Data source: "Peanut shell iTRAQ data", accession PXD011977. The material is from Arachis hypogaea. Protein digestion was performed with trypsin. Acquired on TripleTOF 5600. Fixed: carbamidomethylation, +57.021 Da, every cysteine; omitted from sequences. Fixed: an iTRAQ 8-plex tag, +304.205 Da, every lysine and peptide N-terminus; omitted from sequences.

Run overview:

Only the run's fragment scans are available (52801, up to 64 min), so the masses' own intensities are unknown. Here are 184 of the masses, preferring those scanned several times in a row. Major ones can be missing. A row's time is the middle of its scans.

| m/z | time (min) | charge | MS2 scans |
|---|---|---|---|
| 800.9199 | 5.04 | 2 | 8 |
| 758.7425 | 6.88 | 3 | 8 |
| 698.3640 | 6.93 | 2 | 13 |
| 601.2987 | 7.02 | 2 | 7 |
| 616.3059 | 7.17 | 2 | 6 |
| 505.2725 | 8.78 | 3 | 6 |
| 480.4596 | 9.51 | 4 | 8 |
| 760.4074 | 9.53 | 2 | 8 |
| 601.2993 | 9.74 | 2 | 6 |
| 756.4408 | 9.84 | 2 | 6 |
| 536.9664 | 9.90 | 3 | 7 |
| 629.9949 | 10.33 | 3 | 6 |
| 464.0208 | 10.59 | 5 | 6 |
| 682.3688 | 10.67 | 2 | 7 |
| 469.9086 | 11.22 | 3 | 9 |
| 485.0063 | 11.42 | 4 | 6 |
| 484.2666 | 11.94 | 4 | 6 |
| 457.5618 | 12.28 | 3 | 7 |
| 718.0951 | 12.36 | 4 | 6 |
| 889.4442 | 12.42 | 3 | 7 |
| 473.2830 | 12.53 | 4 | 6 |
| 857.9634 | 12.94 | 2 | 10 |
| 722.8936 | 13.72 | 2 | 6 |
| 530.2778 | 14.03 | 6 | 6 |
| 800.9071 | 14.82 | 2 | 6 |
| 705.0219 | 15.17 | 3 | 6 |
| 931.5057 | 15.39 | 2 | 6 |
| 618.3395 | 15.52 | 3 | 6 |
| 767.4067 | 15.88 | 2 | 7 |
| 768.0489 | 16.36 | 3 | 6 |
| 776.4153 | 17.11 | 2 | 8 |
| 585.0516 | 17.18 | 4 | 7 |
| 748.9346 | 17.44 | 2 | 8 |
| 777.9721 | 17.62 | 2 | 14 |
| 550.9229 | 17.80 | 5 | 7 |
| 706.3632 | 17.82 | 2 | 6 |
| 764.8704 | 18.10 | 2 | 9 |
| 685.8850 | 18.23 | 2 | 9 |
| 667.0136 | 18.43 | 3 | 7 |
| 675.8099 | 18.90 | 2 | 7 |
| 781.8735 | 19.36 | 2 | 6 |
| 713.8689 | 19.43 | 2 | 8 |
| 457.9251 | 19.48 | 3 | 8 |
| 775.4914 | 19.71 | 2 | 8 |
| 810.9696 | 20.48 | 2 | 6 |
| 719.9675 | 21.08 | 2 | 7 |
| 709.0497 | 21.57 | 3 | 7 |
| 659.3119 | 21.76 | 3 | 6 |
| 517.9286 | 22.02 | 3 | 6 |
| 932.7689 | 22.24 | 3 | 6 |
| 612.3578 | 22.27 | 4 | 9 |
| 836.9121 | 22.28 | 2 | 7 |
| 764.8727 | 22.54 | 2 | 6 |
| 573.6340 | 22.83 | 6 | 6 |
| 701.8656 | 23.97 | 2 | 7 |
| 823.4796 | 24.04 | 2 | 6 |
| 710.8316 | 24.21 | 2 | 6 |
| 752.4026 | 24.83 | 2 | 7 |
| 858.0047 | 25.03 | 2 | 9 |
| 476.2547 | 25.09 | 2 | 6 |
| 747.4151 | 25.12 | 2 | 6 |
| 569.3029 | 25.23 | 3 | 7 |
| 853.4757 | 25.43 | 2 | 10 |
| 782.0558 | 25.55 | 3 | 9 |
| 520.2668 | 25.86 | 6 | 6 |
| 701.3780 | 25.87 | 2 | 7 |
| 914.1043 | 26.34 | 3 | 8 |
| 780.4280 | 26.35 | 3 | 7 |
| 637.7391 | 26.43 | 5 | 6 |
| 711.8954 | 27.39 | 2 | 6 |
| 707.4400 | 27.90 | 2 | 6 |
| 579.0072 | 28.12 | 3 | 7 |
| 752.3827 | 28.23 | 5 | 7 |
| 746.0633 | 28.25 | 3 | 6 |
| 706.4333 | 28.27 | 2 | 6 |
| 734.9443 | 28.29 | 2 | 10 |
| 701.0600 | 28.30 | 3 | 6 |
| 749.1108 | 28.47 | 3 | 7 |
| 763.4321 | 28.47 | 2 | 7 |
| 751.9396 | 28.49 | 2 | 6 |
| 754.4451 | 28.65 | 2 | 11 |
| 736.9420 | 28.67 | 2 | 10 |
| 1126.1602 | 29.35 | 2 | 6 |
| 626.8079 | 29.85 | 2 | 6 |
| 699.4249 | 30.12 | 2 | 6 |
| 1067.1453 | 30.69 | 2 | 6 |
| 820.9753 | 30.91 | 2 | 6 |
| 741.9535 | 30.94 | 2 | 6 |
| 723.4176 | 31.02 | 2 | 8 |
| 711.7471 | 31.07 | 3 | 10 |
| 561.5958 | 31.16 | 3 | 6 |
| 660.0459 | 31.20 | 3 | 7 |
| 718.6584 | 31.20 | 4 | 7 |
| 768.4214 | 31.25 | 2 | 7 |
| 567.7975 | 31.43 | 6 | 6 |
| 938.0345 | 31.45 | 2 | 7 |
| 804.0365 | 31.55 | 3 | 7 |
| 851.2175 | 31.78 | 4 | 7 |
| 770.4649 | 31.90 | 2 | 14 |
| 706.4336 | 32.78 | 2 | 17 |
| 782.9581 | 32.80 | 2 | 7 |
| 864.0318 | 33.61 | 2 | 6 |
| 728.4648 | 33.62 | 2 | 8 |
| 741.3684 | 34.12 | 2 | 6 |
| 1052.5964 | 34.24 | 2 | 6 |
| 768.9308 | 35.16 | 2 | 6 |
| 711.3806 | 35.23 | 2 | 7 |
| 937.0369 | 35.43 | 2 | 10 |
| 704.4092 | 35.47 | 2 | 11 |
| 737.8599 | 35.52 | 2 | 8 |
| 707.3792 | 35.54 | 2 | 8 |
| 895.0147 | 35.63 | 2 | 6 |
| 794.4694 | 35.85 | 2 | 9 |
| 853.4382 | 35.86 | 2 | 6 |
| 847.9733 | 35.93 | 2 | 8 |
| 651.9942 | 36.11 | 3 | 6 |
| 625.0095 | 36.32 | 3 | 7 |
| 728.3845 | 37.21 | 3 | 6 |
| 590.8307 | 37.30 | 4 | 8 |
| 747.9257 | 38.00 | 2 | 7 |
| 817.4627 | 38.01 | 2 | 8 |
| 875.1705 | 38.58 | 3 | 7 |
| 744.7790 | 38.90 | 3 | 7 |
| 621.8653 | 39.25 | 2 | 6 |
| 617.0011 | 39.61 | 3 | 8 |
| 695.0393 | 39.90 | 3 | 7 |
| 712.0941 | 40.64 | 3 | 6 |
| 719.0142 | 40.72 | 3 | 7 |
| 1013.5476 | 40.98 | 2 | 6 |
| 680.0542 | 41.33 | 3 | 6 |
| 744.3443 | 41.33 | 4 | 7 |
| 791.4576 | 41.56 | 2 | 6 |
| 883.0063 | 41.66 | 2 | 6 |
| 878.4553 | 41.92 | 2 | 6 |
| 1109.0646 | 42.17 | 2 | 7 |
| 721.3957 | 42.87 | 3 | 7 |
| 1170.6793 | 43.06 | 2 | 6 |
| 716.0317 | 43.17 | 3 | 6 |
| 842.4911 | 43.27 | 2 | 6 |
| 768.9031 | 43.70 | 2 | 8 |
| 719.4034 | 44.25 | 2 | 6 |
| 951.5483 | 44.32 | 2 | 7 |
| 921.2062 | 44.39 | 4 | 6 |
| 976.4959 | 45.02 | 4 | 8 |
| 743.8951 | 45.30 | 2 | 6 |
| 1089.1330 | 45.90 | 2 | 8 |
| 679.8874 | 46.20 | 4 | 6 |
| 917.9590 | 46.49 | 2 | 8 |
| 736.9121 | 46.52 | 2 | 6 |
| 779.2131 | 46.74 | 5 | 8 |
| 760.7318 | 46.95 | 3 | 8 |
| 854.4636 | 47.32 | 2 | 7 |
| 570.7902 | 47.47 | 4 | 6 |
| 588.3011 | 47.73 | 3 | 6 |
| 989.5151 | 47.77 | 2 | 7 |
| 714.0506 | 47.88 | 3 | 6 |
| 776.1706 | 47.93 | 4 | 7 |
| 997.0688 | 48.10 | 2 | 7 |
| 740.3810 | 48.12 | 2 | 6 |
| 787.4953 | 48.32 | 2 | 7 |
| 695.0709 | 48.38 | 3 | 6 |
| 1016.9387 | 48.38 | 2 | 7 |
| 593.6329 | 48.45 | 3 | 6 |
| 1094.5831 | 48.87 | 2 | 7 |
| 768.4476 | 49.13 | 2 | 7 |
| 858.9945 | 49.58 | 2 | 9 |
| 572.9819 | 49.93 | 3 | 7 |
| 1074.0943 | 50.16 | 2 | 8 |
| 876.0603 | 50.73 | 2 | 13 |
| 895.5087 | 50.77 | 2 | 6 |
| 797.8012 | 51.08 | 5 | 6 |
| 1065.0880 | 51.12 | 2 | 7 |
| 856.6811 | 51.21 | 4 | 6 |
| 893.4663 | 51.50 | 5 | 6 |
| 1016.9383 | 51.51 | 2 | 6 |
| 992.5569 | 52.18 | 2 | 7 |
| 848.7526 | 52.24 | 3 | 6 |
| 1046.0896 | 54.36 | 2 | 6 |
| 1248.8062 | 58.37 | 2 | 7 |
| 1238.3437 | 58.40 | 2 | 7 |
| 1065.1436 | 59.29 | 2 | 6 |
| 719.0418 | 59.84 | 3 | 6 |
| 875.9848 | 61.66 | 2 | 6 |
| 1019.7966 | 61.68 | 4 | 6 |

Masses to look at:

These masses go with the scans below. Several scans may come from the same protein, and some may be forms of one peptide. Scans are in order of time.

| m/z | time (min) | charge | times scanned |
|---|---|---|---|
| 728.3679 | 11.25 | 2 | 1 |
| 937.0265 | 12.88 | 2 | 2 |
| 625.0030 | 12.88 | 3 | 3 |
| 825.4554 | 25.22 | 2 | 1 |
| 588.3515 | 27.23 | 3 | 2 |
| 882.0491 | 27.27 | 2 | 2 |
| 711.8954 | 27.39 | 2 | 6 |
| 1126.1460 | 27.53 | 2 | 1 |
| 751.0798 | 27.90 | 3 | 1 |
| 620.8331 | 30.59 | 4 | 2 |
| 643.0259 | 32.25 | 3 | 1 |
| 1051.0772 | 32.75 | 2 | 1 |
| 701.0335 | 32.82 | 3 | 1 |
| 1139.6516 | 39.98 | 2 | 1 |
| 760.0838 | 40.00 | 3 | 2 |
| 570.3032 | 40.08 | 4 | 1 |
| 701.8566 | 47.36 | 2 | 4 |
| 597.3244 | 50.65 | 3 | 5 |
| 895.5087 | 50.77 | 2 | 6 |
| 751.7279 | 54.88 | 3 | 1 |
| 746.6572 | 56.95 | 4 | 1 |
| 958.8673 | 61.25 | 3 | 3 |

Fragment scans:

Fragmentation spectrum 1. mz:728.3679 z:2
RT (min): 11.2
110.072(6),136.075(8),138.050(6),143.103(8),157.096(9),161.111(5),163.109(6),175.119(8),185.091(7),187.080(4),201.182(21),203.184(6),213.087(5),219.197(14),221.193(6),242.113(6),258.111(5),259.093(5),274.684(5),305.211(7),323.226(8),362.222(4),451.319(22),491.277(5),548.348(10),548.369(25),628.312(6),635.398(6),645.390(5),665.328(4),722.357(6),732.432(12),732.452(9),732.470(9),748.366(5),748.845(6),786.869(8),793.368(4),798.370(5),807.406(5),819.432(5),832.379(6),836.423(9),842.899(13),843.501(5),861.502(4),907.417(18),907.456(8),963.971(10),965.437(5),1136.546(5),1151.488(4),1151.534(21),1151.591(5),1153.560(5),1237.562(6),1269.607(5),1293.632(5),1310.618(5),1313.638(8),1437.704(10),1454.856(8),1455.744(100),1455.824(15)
Assigned peaks:
y1: 175.119
y8: 836.423
b2: 491.277
b5: 748.366
prec: 1455.744
intact tag: 305.211
Potential peptides:
- GEEGALSMTTR - highly likely
Protein: Anthranilate phosphoribosyltransferase (Ahy_B03g062816, A0A444ZVD6)

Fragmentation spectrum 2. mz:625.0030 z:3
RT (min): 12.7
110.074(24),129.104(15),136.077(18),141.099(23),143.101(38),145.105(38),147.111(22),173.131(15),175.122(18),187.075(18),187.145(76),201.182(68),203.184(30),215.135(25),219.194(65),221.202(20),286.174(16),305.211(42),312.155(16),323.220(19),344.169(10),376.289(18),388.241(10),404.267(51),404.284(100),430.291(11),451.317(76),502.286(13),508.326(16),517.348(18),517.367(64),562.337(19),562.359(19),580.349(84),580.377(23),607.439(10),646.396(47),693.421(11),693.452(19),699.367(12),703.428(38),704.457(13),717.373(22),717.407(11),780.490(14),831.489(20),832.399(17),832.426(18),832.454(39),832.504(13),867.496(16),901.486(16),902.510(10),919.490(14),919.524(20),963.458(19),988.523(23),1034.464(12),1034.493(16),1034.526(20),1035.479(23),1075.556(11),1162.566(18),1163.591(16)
Assigned peaks:
y1: 451.317
y2: 580.349
y3: 693.452
y4: 780.490
y5: 867.496
b1: 404.284
b2: 517.367
b3: 646.396
b4: 703.428
b6: 919.490
y2-18: 562.359
b6-18: 901.486
b7-18: 988.523
b8-18: 1075.556
a1: 376.289
intact tag: 305.211
Potential peptides:
- VIEGESSSSIEK - almost certain
Protein: K Homology domain-containing protein (Ahy_A07g037314, A0A445CID4)

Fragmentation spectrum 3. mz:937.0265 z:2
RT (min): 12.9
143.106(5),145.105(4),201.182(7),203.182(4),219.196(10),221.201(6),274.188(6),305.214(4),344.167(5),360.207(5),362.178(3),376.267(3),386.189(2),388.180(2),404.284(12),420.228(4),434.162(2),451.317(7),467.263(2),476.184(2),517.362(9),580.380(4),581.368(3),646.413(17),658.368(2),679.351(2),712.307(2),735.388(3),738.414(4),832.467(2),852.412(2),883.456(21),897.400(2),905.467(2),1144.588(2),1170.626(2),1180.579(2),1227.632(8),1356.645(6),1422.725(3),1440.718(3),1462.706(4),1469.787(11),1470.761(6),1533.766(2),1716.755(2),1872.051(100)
The same neutral mass as scan 2, at another charge and at about the same time. The peaks in common include scan 2's b1, b2 and y1.
Assigned peaks:
y1: 451.317
y8: 1170.626
y9: 1227.632
y11: 1469.787
y11(2+): 735.388
b1: 404.284
b2: 517.362
b3: 646.413
b5: 832.467
b9: 1180.579
b11: 1422.725
intact tag: 305.214
Potential peptides:
- VIEGESSSSIEK - almost certain
Protein: K Homology domain-containing protein (Ahy_A07g037314, A0A445CID4)

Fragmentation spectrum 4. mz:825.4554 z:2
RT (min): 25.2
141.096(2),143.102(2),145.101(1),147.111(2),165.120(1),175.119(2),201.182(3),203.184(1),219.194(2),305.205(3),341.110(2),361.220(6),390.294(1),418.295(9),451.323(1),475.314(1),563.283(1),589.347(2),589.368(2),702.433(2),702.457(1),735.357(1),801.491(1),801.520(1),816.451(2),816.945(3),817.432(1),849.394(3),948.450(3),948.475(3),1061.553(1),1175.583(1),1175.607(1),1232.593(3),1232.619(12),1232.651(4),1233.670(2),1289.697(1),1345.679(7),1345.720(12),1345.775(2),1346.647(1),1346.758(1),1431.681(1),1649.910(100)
Assigned peaks:
y1: 175.119
y3: 361.220
y5: 563.283
y7: 735.357
y8: 849.394
y9: 948.475
y10: 1061.553
y11: 1175.607
y12: 1232.619
b1: 418.295
b2: 475.314
b3: 589.368
b4: 702.457
b5: 801.520
b10: 1289.697
prec-18(2+): 816.451
prec-17(2+): 816.945
prec: 1649.910
Potential peptides:
- IGNLVNTASDVSR - almost certain
Protein: Fibronectin type III-like domain-containing protein (Ahy_A03g010535, A0A445DMM1)

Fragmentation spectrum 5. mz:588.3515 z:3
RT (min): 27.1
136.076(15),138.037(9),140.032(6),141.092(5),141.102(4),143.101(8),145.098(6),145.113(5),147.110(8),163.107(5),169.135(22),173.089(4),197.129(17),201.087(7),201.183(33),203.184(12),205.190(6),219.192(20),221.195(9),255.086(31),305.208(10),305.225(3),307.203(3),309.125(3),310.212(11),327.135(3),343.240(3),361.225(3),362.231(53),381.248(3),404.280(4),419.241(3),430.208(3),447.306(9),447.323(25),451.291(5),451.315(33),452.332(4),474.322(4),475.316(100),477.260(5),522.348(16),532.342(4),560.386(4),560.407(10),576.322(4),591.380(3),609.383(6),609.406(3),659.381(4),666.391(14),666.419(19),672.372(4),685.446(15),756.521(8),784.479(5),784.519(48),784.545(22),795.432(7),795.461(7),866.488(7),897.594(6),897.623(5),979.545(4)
Assigned peaks:
y1: 451.315
y2: 522.348
y3: 609.383
y4: 666.419
y5: 795.461
y6: 866.488
b1: 362.231
b2: 475.316
b4: 685.446
b5: 784.519
b6: 897.594
y3-18: 591.380
a2: 447.323
a3: 560.407
a5: 756.521
int AE-28: 173.089
int PV: 197.129
int AE: 201.087
int IPV: 310.212
int PVLA: 381.248
intact tag: 305.208
Potential peptides:
- GLIPVLAEGSAK - almost certain
Protein: Pyruvate kinase (Ahy_A05g023588, A0A445D3V5)

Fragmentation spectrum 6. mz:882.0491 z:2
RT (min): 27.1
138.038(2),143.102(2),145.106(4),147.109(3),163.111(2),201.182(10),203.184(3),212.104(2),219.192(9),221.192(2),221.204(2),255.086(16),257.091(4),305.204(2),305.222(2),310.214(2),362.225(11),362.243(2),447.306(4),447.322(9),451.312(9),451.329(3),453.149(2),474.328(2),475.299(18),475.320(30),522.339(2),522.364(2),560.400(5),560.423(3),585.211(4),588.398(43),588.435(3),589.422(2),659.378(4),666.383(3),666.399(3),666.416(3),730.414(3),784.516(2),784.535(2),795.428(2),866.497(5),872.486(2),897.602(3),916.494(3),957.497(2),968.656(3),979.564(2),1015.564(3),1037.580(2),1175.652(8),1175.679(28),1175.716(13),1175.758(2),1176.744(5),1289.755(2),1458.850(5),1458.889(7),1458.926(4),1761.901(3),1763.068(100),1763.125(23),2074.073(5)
Same neutral mass as scan 5, at another charge and at about the same time. Shared peaks include that scan's b1, b2, b5, b6, y1, y4 and y6.
Assigned peaks:
y1: 451.312
y2: 522.364
y4: 666.416
y6: 866.497
y7: 979.564
y9: 1175.679
b1: 362.225
b2: 475.320
b3: 588.398
b5: 784.516
b6: 897.602
b7: 968.656
a2: 447.322
a3: 560.400
prec: 1763.068
Potential peptides:
- GLIPVLAEGSAK - almost certain
Protein: Pyruvate kinase (Ahy_A05g023588, A0A445D3V5)

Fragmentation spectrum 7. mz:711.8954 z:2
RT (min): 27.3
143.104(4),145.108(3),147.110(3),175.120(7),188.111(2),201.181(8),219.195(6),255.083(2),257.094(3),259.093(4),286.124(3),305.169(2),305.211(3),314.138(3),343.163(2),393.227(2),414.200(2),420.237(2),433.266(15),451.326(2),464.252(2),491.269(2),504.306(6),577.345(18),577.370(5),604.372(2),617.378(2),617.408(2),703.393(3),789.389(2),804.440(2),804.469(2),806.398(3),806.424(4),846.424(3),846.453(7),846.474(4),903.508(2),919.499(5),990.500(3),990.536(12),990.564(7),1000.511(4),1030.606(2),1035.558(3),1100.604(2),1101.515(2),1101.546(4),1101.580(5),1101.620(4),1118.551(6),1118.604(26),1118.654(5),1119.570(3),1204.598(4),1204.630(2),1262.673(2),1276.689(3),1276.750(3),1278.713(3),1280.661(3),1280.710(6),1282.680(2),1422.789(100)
Assigned peaks:
y1: 175.120
y3: 393.227
y5: 577.345
y7: 806.424
y8: 919.499
y9: 990.536
b1: 433.266
b2: 504.306
b5: 846.453
b8: 1101.620
y7-17: 789.389
prec-17(2+): 703.393
int LND: 343.163
int ALND: 414.200
intact tag: 305.211
Potential peptides:
- QALNDLAAFR - almost certain
Protein: Serine protease (Ahy_B09g099666, A0A444XVD8)

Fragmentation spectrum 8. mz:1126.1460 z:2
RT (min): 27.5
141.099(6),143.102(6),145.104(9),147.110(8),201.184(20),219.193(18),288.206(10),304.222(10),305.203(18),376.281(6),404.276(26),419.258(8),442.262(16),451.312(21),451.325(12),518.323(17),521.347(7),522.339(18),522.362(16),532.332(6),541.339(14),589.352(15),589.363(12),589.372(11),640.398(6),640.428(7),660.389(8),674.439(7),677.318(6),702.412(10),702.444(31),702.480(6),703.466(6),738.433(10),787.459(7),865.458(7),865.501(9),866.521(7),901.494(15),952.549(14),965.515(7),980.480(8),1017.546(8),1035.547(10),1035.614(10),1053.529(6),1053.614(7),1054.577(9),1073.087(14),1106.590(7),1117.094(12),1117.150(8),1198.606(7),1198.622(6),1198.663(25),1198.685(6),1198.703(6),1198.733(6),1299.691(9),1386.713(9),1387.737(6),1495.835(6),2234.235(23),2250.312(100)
Assigned peaks:
y1: 451.312
y2: 522.362
y4: 738.433
y5: 901.494
y8: 1198.663
y9: 1299.691
b1: 404.276
b2: 518.323
b3: 589.363
b4: 702.444
b5: 865.501
b6: 952.549
b11-18: 1495.835
a1: 376.281
int PSIYTD: 677.318
Potential peptides:
- VNALYSTPSIYTDAK - more likely than not
- VNALYSTPSLYTDAK - less likely
Mass alone cannot separate the I and L versions.
Protein: Alpha-mannosidase (Ahy_A01g003960, A0A445EUB7)

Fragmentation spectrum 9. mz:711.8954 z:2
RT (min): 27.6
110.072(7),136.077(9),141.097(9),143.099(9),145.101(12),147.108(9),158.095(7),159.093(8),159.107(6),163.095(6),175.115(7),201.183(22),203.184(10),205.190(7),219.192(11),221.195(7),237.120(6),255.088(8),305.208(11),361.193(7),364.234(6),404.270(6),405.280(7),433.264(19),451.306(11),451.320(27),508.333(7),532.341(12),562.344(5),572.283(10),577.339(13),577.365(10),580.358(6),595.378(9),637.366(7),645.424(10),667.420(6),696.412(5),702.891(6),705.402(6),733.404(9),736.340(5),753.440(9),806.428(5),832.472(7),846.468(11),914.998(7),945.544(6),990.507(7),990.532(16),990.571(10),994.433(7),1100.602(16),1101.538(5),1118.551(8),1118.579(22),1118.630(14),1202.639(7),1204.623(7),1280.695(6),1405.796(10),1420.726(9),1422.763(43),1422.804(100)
Same precursor as scan 7 and at about the same time. Recurring here: that scan's b1, b5, y1, y5, y7 and y9.
Assigned peaks:
y1: 175.115
y5: 577.339
y7: 806.428
y9: 990.532
b1: 433.264
b5: 846.468
y1-17: 158.095
a1: 405.280
prec-18(2+): 702.891
intact tag: 305.208
Potential peptides:
- QALNDLAAFR - highly likely
Protein: Serine protease (Ahy_B09g099666, A0A444XVD8)

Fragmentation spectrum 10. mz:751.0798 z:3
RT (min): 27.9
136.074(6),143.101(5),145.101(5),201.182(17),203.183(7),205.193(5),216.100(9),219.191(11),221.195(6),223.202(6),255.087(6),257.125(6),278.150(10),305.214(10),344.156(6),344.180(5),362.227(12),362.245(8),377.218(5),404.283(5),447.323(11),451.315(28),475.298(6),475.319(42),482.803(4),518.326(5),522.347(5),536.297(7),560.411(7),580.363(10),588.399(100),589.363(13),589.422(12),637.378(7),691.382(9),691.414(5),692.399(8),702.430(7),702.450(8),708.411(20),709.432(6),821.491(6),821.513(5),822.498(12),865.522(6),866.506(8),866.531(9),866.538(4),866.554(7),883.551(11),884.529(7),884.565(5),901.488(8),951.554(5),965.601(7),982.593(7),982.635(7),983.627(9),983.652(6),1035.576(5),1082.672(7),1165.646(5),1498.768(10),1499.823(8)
Assigned peaks:
y1: 451.315
y2: 522.347
y3: 637.378
y5: 901.488
b1: 404.283
b2: 518.326
b3: 589.363
b4: 702.450
b5: 865.522
b7-18: 1035.576
imm. Y: 136.074
intact tag: 305.214
Potential peptides:
- VNALYSTPSIYTDAK - more likely than not
- VNALYSTPSLYTDAK - less likely
Mass alone cannot separate the I and L versions.
Protein: Alpha-mannosidase (Ahy_A01g003960, A0A445EUB7)

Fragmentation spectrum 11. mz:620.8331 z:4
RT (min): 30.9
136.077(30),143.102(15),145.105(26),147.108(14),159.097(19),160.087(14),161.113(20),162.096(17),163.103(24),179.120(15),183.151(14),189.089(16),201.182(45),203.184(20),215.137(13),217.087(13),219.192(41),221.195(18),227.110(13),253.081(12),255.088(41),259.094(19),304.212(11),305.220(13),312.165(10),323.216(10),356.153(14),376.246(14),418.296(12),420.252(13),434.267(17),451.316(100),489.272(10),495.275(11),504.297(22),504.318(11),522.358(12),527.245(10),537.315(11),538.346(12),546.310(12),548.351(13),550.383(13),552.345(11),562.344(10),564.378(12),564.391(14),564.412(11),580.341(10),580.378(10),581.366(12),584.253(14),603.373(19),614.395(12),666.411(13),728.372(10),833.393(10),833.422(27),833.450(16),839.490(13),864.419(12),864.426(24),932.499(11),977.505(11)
Assigned peaks:
y1: 451.316
y2: 550.383
b1: 376.246
b3: 504.318
b4: 603.373
b6: 833.422
b7: 932.499
Potential peptides:
- AGAVDDVTDVVPIDEEVK at M+1 - highly likely
Protein: BZIP domain-containing protein (Ahy_A09g041650, A0A445BDD3)

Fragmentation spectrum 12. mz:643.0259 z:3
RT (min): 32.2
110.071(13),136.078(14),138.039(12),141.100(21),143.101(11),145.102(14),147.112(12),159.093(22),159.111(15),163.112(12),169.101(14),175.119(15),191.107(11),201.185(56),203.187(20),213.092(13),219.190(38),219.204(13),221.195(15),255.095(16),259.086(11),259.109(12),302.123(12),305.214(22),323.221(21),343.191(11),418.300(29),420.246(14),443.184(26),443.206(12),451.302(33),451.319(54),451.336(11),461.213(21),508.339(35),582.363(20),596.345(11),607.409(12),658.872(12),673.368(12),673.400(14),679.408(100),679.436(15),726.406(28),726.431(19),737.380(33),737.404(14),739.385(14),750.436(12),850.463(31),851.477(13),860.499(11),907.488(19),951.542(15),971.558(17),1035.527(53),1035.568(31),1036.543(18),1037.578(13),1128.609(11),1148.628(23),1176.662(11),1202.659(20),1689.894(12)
Assigned peaks: -
Potential peptides: none found
Several fragments fit a peptide of similar m/z: LM[+15.9949]GDLGQIVPMK/3 at m/z 642.69, with y1 451.319, y2 582.363, y3 679.408, b4 737.380, b5 850.463, b6 907.488, b8 1148.628

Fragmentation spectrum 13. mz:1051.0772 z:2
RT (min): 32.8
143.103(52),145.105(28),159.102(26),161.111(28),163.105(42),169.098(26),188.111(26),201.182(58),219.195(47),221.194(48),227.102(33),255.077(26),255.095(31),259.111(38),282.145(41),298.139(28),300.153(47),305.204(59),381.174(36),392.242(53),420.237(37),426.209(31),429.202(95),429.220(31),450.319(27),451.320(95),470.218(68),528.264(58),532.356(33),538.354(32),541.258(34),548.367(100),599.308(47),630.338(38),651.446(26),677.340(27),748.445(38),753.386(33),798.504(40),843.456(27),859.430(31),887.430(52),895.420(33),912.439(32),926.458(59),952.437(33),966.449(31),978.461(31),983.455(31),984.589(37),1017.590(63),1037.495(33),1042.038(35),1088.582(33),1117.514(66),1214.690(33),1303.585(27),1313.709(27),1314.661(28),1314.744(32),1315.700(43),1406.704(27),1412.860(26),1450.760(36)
Assigned peaks:
y1: 451.320
y2: 538.354
y3: 651.446
y4: 798.504
y5: 984.589
y7: 1214.690
b1: 392.242
b6: 887.430
b8: 1117.514
b9: 1303.585
prec-18(2+): 1042.038
Potential peptides:
- SSSTGYTEWFLSK - almost certain
Protein: Protein kinase domain-containing protein (Ahy_A06g030454, A0A445CW92)

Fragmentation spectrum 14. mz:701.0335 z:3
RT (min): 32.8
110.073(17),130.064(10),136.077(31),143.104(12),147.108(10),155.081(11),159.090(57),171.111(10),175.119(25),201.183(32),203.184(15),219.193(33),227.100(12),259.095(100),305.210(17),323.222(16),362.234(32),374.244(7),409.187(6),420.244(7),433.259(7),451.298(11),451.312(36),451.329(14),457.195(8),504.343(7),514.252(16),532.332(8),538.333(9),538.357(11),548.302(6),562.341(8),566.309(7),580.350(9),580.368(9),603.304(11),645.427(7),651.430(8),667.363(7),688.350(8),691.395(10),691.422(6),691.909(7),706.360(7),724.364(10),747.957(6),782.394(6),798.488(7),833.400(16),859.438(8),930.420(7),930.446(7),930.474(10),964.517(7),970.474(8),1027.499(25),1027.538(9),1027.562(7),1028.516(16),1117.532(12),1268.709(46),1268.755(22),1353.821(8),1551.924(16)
Same neutral mass as scan 13, at another charge and at about the same time. Shared peaks include scan 13's b8, y1, y2 and y4.
Assigned peaks:
y1: 451.312
y2: 538.357
y3: 651.430
y4: 798.488
b3: 566.309
b4: 667.363
b5: 724.364
b8: 1117.532
b3-18: 548.302
b5-18: 706.360
b7-18: 970.474
imm. Y: 136.077
imm. W: 159.090
intact tag: 305.210
Potential peptides:
- SSSTGYTEWFLSK - almost certain
Protein: Protein kinase domain-containing protein (Ahy_A06g030454, A0A445CW92)

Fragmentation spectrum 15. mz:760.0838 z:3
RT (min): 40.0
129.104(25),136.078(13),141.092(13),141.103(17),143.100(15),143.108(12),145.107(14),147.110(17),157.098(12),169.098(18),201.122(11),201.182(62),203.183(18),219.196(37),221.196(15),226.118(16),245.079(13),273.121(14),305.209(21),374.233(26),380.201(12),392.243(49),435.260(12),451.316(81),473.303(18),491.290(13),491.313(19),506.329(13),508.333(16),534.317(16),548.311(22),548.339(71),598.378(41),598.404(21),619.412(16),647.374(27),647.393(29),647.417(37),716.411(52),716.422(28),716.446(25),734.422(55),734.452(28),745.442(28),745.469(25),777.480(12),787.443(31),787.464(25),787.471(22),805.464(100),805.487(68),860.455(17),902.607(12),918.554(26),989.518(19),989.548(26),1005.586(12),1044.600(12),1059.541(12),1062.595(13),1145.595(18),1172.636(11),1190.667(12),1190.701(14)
Assigned peaks:
y1: 451.316
y2: 598.378
y3: 745.442
y5: 989.518
y7: 1145.595
b1: 392.243
b2: 491.313
b3: 548.339
b4: 647.393
b5: 734.422
b6: 805.464
b7: 918.554
b8: 1005.586
b9: 1062.595
b11: 1190.667
b2-18: 473.303
b5-18: 716.422
b6-18: 787.464
b9-18: 1044.600
b11-18: 1172.636
int VG: 157.098
int IS: 201.122
intact tag: 305.209
Potential peptides:
- SVGVSAISGAGVEDFFK - almost certain
Protein: GPN-loop GTPase (Ahy_B10g101013, A0A444WYD6)

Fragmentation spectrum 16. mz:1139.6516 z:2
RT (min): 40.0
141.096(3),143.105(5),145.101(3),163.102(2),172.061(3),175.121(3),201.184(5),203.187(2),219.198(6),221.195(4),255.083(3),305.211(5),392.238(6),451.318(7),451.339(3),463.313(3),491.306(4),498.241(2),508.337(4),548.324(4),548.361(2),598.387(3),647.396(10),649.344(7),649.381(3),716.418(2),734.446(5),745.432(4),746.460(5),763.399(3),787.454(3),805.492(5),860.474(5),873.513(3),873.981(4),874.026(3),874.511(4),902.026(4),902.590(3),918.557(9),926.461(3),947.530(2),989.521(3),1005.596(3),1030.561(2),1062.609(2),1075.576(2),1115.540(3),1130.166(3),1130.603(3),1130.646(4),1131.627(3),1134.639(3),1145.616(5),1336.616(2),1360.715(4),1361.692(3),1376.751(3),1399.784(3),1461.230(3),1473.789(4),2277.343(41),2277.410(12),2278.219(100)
The same neutral mass as scan 15, at another charge and at about the same time. Shared peaks include scan 15's b4, b7, b8, b9, y1, y2, y5 and y7.
Assigned peaks:
y1: 451.318
y2: 598.387
y4: 860.474
y5: 989.521
y7: 1145.616
y10: 1360.715
y11: 1473.789
b1: 392.238
b2: 491.306
b3: 548.324
b4: 647.396
b5: 734.446
b7: 918.557
b8: 1005.596
b9: 1062.609
b5-18: 716.418
b6-18: 787.454
a2: 463.313
prec-18(2+): 1130.646
intact tag: 305.211
Potential peptides:
- SVGVSAISGAGVEDFFK - almost certain
Protein: GPN-loop GTPase (Ahy_B10g101013, A0A444WYD6)

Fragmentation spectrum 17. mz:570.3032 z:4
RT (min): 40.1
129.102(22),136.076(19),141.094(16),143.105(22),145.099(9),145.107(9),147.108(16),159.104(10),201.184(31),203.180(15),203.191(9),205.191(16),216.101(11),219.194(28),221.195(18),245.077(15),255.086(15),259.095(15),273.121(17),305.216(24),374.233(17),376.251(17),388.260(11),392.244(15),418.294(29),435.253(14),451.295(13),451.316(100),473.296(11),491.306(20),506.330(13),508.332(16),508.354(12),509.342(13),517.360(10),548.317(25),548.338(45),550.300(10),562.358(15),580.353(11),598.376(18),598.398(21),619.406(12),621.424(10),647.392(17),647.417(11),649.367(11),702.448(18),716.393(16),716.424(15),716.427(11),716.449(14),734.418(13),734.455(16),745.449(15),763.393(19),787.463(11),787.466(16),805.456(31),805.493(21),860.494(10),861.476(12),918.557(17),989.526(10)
The same neutral mass as scan 15, at another charge and at about the same time. The peaks in common include scan 15's b3, b4, b6, b7, y1, y2, y3 and y5.
Assigned peaks:
y1: 451.316
y2: 598.376
y3: 745.449
y4: 860.494
y5: 989.526
b1: 392.244
b2: 491.306
b3: 548.338
b4: 647.392
b6: 805.456
b7: 918.557
b2-18: 473.296
b5-18: 716.424
b6-18: 787.463
a4: 619.406
Potential peptides:
- SVGVSAISGAGVEDFFK - almost certain
Protein: GPN-loop GTPase (Ahy_B10g101013, A0A444WYD6)

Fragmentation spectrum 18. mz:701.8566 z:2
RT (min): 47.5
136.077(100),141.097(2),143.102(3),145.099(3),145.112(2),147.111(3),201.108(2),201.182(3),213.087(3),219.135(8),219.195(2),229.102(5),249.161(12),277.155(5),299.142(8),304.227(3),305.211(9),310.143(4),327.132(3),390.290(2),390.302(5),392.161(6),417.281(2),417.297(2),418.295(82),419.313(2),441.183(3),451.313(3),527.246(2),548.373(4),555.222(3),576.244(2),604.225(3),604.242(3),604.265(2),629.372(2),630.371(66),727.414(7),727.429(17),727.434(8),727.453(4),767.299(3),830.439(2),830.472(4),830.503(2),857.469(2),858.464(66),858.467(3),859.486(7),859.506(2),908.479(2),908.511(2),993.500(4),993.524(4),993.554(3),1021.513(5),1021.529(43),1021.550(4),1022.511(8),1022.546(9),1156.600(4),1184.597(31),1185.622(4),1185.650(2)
Assigned peaks:
y2: 219.135
b1: 418.295
b3: 630.371
b4: 727.429
b5: 858.467
b6: 1021.529
b7: 1184.597
y4-18: 527.246
a1: 390.302
a5: 830.472
a7: 1156.600
int PD: 213.087
int PM: 229.102
int YI-28: 249.161
int YI: 277.155
int YY: 327.132
int PMY: 392.161
int PMYY: 555.222
int PDPMY: 604.242
imm. Y: 136.077
intact tag: 305.211
Potential peptides:
- LPDPMYYIS - almost certain
Protein: Stem 28 kDa glycoprotein (Ahy_B09g095017, A0A444XCQ6)

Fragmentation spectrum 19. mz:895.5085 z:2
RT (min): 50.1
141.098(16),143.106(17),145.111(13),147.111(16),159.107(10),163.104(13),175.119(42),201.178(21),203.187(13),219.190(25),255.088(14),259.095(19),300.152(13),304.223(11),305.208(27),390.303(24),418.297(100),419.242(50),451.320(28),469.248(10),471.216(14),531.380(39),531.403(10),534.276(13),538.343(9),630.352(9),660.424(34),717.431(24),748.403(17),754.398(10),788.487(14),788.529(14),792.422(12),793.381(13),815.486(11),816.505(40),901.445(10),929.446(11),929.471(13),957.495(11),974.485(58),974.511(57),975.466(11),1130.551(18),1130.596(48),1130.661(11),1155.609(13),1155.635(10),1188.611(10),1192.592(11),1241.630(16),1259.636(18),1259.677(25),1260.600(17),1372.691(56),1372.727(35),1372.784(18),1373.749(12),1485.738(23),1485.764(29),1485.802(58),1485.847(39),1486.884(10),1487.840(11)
Assigned peaks:
y1: 175.119
y3: 419.242
y4: 534.276
y6: 748.403
y8: 974.485
y10: 1130.596
y11: 1259.636
y12: 1372.727
b1: 418.297
b2: 531.380
b3: 660.424
b4: 717.431
b5: 816.505
y11-18: 1241.630
a1: 390.303
Potential peptides:
- LIEGVPETLDMLR - almost certain
Protein: phosphoglycolate phosphatase (Ahy_B04g073612, A0A444ZQV2)

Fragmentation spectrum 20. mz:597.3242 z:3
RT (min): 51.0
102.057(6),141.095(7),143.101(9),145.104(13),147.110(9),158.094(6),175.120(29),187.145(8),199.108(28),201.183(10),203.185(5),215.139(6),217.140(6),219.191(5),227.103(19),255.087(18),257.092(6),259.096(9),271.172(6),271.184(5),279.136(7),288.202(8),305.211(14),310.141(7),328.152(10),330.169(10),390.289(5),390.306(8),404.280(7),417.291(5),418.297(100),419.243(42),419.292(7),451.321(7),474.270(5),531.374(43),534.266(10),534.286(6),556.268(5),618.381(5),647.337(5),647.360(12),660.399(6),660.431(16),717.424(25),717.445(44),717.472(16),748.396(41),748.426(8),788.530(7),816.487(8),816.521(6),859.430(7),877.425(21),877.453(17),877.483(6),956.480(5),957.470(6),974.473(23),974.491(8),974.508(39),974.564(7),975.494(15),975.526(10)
Same neutral mass as scan 19, in a different charge state. Recurring here: scan 19's b3, b4, b5, y1, y3, y4, y6 and y8.
Assigned peaks:
y1: 175.120
y2: 288.202
y3: 419.243
y4: 534.266
y5: 647.360
y6: 748.396
y7: 877.453
y8: 974.491
b1: 418.297
b2: 531.374
b3: 660.431
b4: 717.445
b5: 816.521
y1-17: 158.094
y2-17: 271.172
y7-18: 859.430
y8-18: 956.480
y8-17: 957.470
a1: 390.306
int TL-28: 187.145
int PE-28: 199.108
int TL: 215.139
int PE: 227.103
int PET-18: 310.141
int PET: 328.152
int TLD: 330.169
intact tag: 305.211
Potential peptides:
- LIEGVPETLDMLR - almost certain
Protein: phosphoglycolate phosphatase (Ahy_B04g073612, A0A444ZQV2)

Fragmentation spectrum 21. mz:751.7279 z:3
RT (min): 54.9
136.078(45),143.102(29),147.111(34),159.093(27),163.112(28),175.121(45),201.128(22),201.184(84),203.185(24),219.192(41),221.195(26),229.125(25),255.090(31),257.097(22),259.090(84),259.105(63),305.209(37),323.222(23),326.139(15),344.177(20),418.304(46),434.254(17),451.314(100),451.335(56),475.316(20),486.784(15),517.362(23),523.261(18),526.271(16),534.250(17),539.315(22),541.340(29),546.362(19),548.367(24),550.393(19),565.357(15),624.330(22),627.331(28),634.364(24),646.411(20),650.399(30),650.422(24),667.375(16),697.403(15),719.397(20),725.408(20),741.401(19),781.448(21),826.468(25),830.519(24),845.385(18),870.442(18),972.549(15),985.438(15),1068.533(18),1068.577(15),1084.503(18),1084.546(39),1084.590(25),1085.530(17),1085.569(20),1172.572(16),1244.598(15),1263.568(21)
Assigned peaks:
y1: 175.121
y4: 523.261
y8: 985.438
b2: 475.316
b3: 546.362
b6: 830.519
Potential peptides:
- GIALGNPVLEFEADFNSR - less likely
Protein: Carboxypeptidase (Ahy_Scaffold8g108532, A0A444WNG4), if the peptide is right

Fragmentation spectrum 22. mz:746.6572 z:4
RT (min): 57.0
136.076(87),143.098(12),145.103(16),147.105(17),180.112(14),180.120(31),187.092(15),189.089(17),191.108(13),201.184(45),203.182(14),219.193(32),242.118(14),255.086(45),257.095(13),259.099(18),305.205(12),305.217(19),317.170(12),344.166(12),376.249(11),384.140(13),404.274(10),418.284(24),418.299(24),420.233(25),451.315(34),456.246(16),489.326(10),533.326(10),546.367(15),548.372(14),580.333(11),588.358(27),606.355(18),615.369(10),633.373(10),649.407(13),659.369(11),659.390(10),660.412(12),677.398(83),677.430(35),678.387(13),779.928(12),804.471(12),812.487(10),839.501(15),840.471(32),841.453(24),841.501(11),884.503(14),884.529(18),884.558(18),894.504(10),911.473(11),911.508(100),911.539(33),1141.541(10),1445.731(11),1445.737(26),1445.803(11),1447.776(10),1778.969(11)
Assigned peaks:
y1: 451.315
y4: 884.529
y10(2+): 779.928
b1: 418.299
b5: 840.471
b6: 911.508
b3-18: 588.358
b4-18: 659.390
imm. Y: 136.076
Potential peptides:
- LSTAYAIATGTALGIFEDNRYK - highly likely
Protein: Cytosol aminopeptidase domain-containing protein (Ahy_A01g001368, A0A445EN18)

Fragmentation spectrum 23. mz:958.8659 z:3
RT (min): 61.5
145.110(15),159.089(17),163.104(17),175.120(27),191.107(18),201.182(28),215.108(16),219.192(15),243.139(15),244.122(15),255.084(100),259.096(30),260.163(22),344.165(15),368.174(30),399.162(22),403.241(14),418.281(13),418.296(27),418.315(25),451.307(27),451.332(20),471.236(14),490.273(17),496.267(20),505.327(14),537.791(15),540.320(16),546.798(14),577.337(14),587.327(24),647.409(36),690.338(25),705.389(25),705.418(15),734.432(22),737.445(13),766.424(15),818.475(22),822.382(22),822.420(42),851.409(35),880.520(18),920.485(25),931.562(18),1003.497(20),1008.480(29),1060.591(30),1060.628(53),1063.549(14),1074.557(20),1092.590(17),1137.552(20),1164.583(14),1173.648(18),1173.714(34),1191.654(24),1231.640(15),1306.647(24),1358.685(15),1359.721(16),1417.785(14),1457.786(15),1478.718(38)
Assigned peaks:
y1: 175.120
y6: 690.338
y9: 1003.497
y13: 1358.685
y14: 1457.786
b2: 505.327
b4: 647.409
b5: 734.432
b7: 920.485
b9: 1092.590
b10: 1191.654
b9-18: 1074.557
b10-18: 1173.648
Potential peptides:
- TVAASADATVIIVGANLAIEAESLDR - highly likely
Protein: Fibronectin type III-like domain-containing protein (Ahy_A03g010535, A0A445DMM1)

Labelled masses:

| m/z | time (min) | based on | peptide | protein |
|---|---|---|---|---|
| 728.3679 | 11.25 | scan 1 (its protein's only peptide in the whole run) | GEEGALSMTTR | Anthranilate phosphoribosyltransferase (A0A444ZVD6) (rests on one peptide) |
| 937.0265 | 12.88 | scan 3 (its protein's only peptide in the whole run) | VIEGESSSSIEK | K Homology domain-containing protein (A0A445CID4) (rests on one peptide) |
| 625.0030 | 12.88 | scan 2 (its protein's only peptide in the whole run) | VIEGESSSSIEK | K Homology domain-containing protein (A0A445CID4) (rests on one peptide) |
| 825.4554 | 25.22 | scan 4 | IGNLVNTASDVSR | Fibronectin type III-like domain-containing protein (A0A445DMM1) |
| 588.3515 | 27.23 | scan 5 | GLIPVLAEGSAK | Pyruvate kinase (A0A445D3V5) |
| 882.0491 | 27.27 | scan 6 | GLIPVLAEGSAK | Pyruvate kinase (A0A445D3V5) |
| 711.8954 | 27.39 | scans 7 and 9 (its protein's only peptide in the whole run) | QALNDLAAFR | Serine protease (A0A444XVD8) (rests on one peptide) |
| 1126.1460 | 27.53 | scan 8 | VNALYSTPSIYTDAK (I or L uncertain) | Alpha-mannosidase (A0A445EUB7) |
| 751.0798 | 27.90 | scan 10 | VNALYSTPSIYTDAK (I or L uncertain) | Alpha-mannosidase (A0A445EUB7) |
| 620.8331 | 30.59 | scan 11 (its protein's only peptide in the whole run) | AGAVDDVTDVVPIDEEVK at M+1 | BZIP domain-containing protein (A0A445BDD3) (rests on one peptide) |
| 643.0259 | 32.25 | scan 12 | unknown | - |
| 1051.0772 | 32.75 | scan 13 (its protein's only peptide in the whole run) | SSSTGYTEWFLSK | Protein kinase domain-containing protein (A0A445CW92) (rests on one peptide) |
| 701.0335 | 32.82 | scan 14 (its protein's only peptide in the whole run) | SSSTGYTEWFLSK | Protein kinase domain-containing protein (A0A445CW92) (rests on one peptide) |
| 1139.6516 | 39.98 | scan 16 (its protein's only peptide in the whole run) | SVGVSAISGAGVEDFFK | GPN-loop GTPase (A0A444WYD6) (rests on one peptide) |
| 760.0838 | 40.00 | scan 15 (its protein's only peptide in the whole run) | SVGVSAISGAGVEDFFK | GPN-loop GTPase (A0A444WYD6) (rests on one peptide) |
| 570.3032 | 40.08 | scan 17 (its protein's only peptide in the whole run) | SVGVSAISGAGVEDFFK | GPN-loop GTPase (A0A444WYD6) (rests on one peptide) |
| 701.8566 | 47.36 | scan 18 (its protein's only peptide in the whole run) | LPDPMYYIS | Stem 28 kDa glycoprotein (A0A444XCQ6) (rests on one peptide) |
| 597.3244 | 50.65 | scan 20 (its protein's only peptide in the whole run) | LIEGVPETLDMLR | phosphoglycolate phosphatase (A0A444ZQV2) (rests on one peptide) |
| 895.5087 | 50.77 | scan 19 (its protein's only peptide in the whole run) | LIEGVPETLDMLR | phosphoglycolate phosphatase (A0A444ZQV2) (rests on one peptide) |
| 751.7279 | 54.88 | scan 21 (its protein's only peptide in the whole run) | GIALGNPVLEFEADFNSR (only a guess) | Carboxypeptidase (A0A444WNG4), if the peptide is right (rests on one peptide) |
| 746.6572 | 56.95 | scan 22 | LSTAYAIATGTALGIFEDNRYK | Cytosol aminopeptidase domain-containing protein (A0A445EN18) |
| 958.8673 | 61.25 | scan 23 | TVAASADATVIIVGANLAIEAESLDR | Fibronectin type III-like domain-containing protein (A0A445DMM1) |

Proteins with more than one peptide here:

- Scans 4 and 23: 2 peptides of Fibronectin type III-like domain-containing protein (Ahy_A03g010535, A0A445DMM1). These scans cover residues 90-102 and 498-523 of its 785 residues.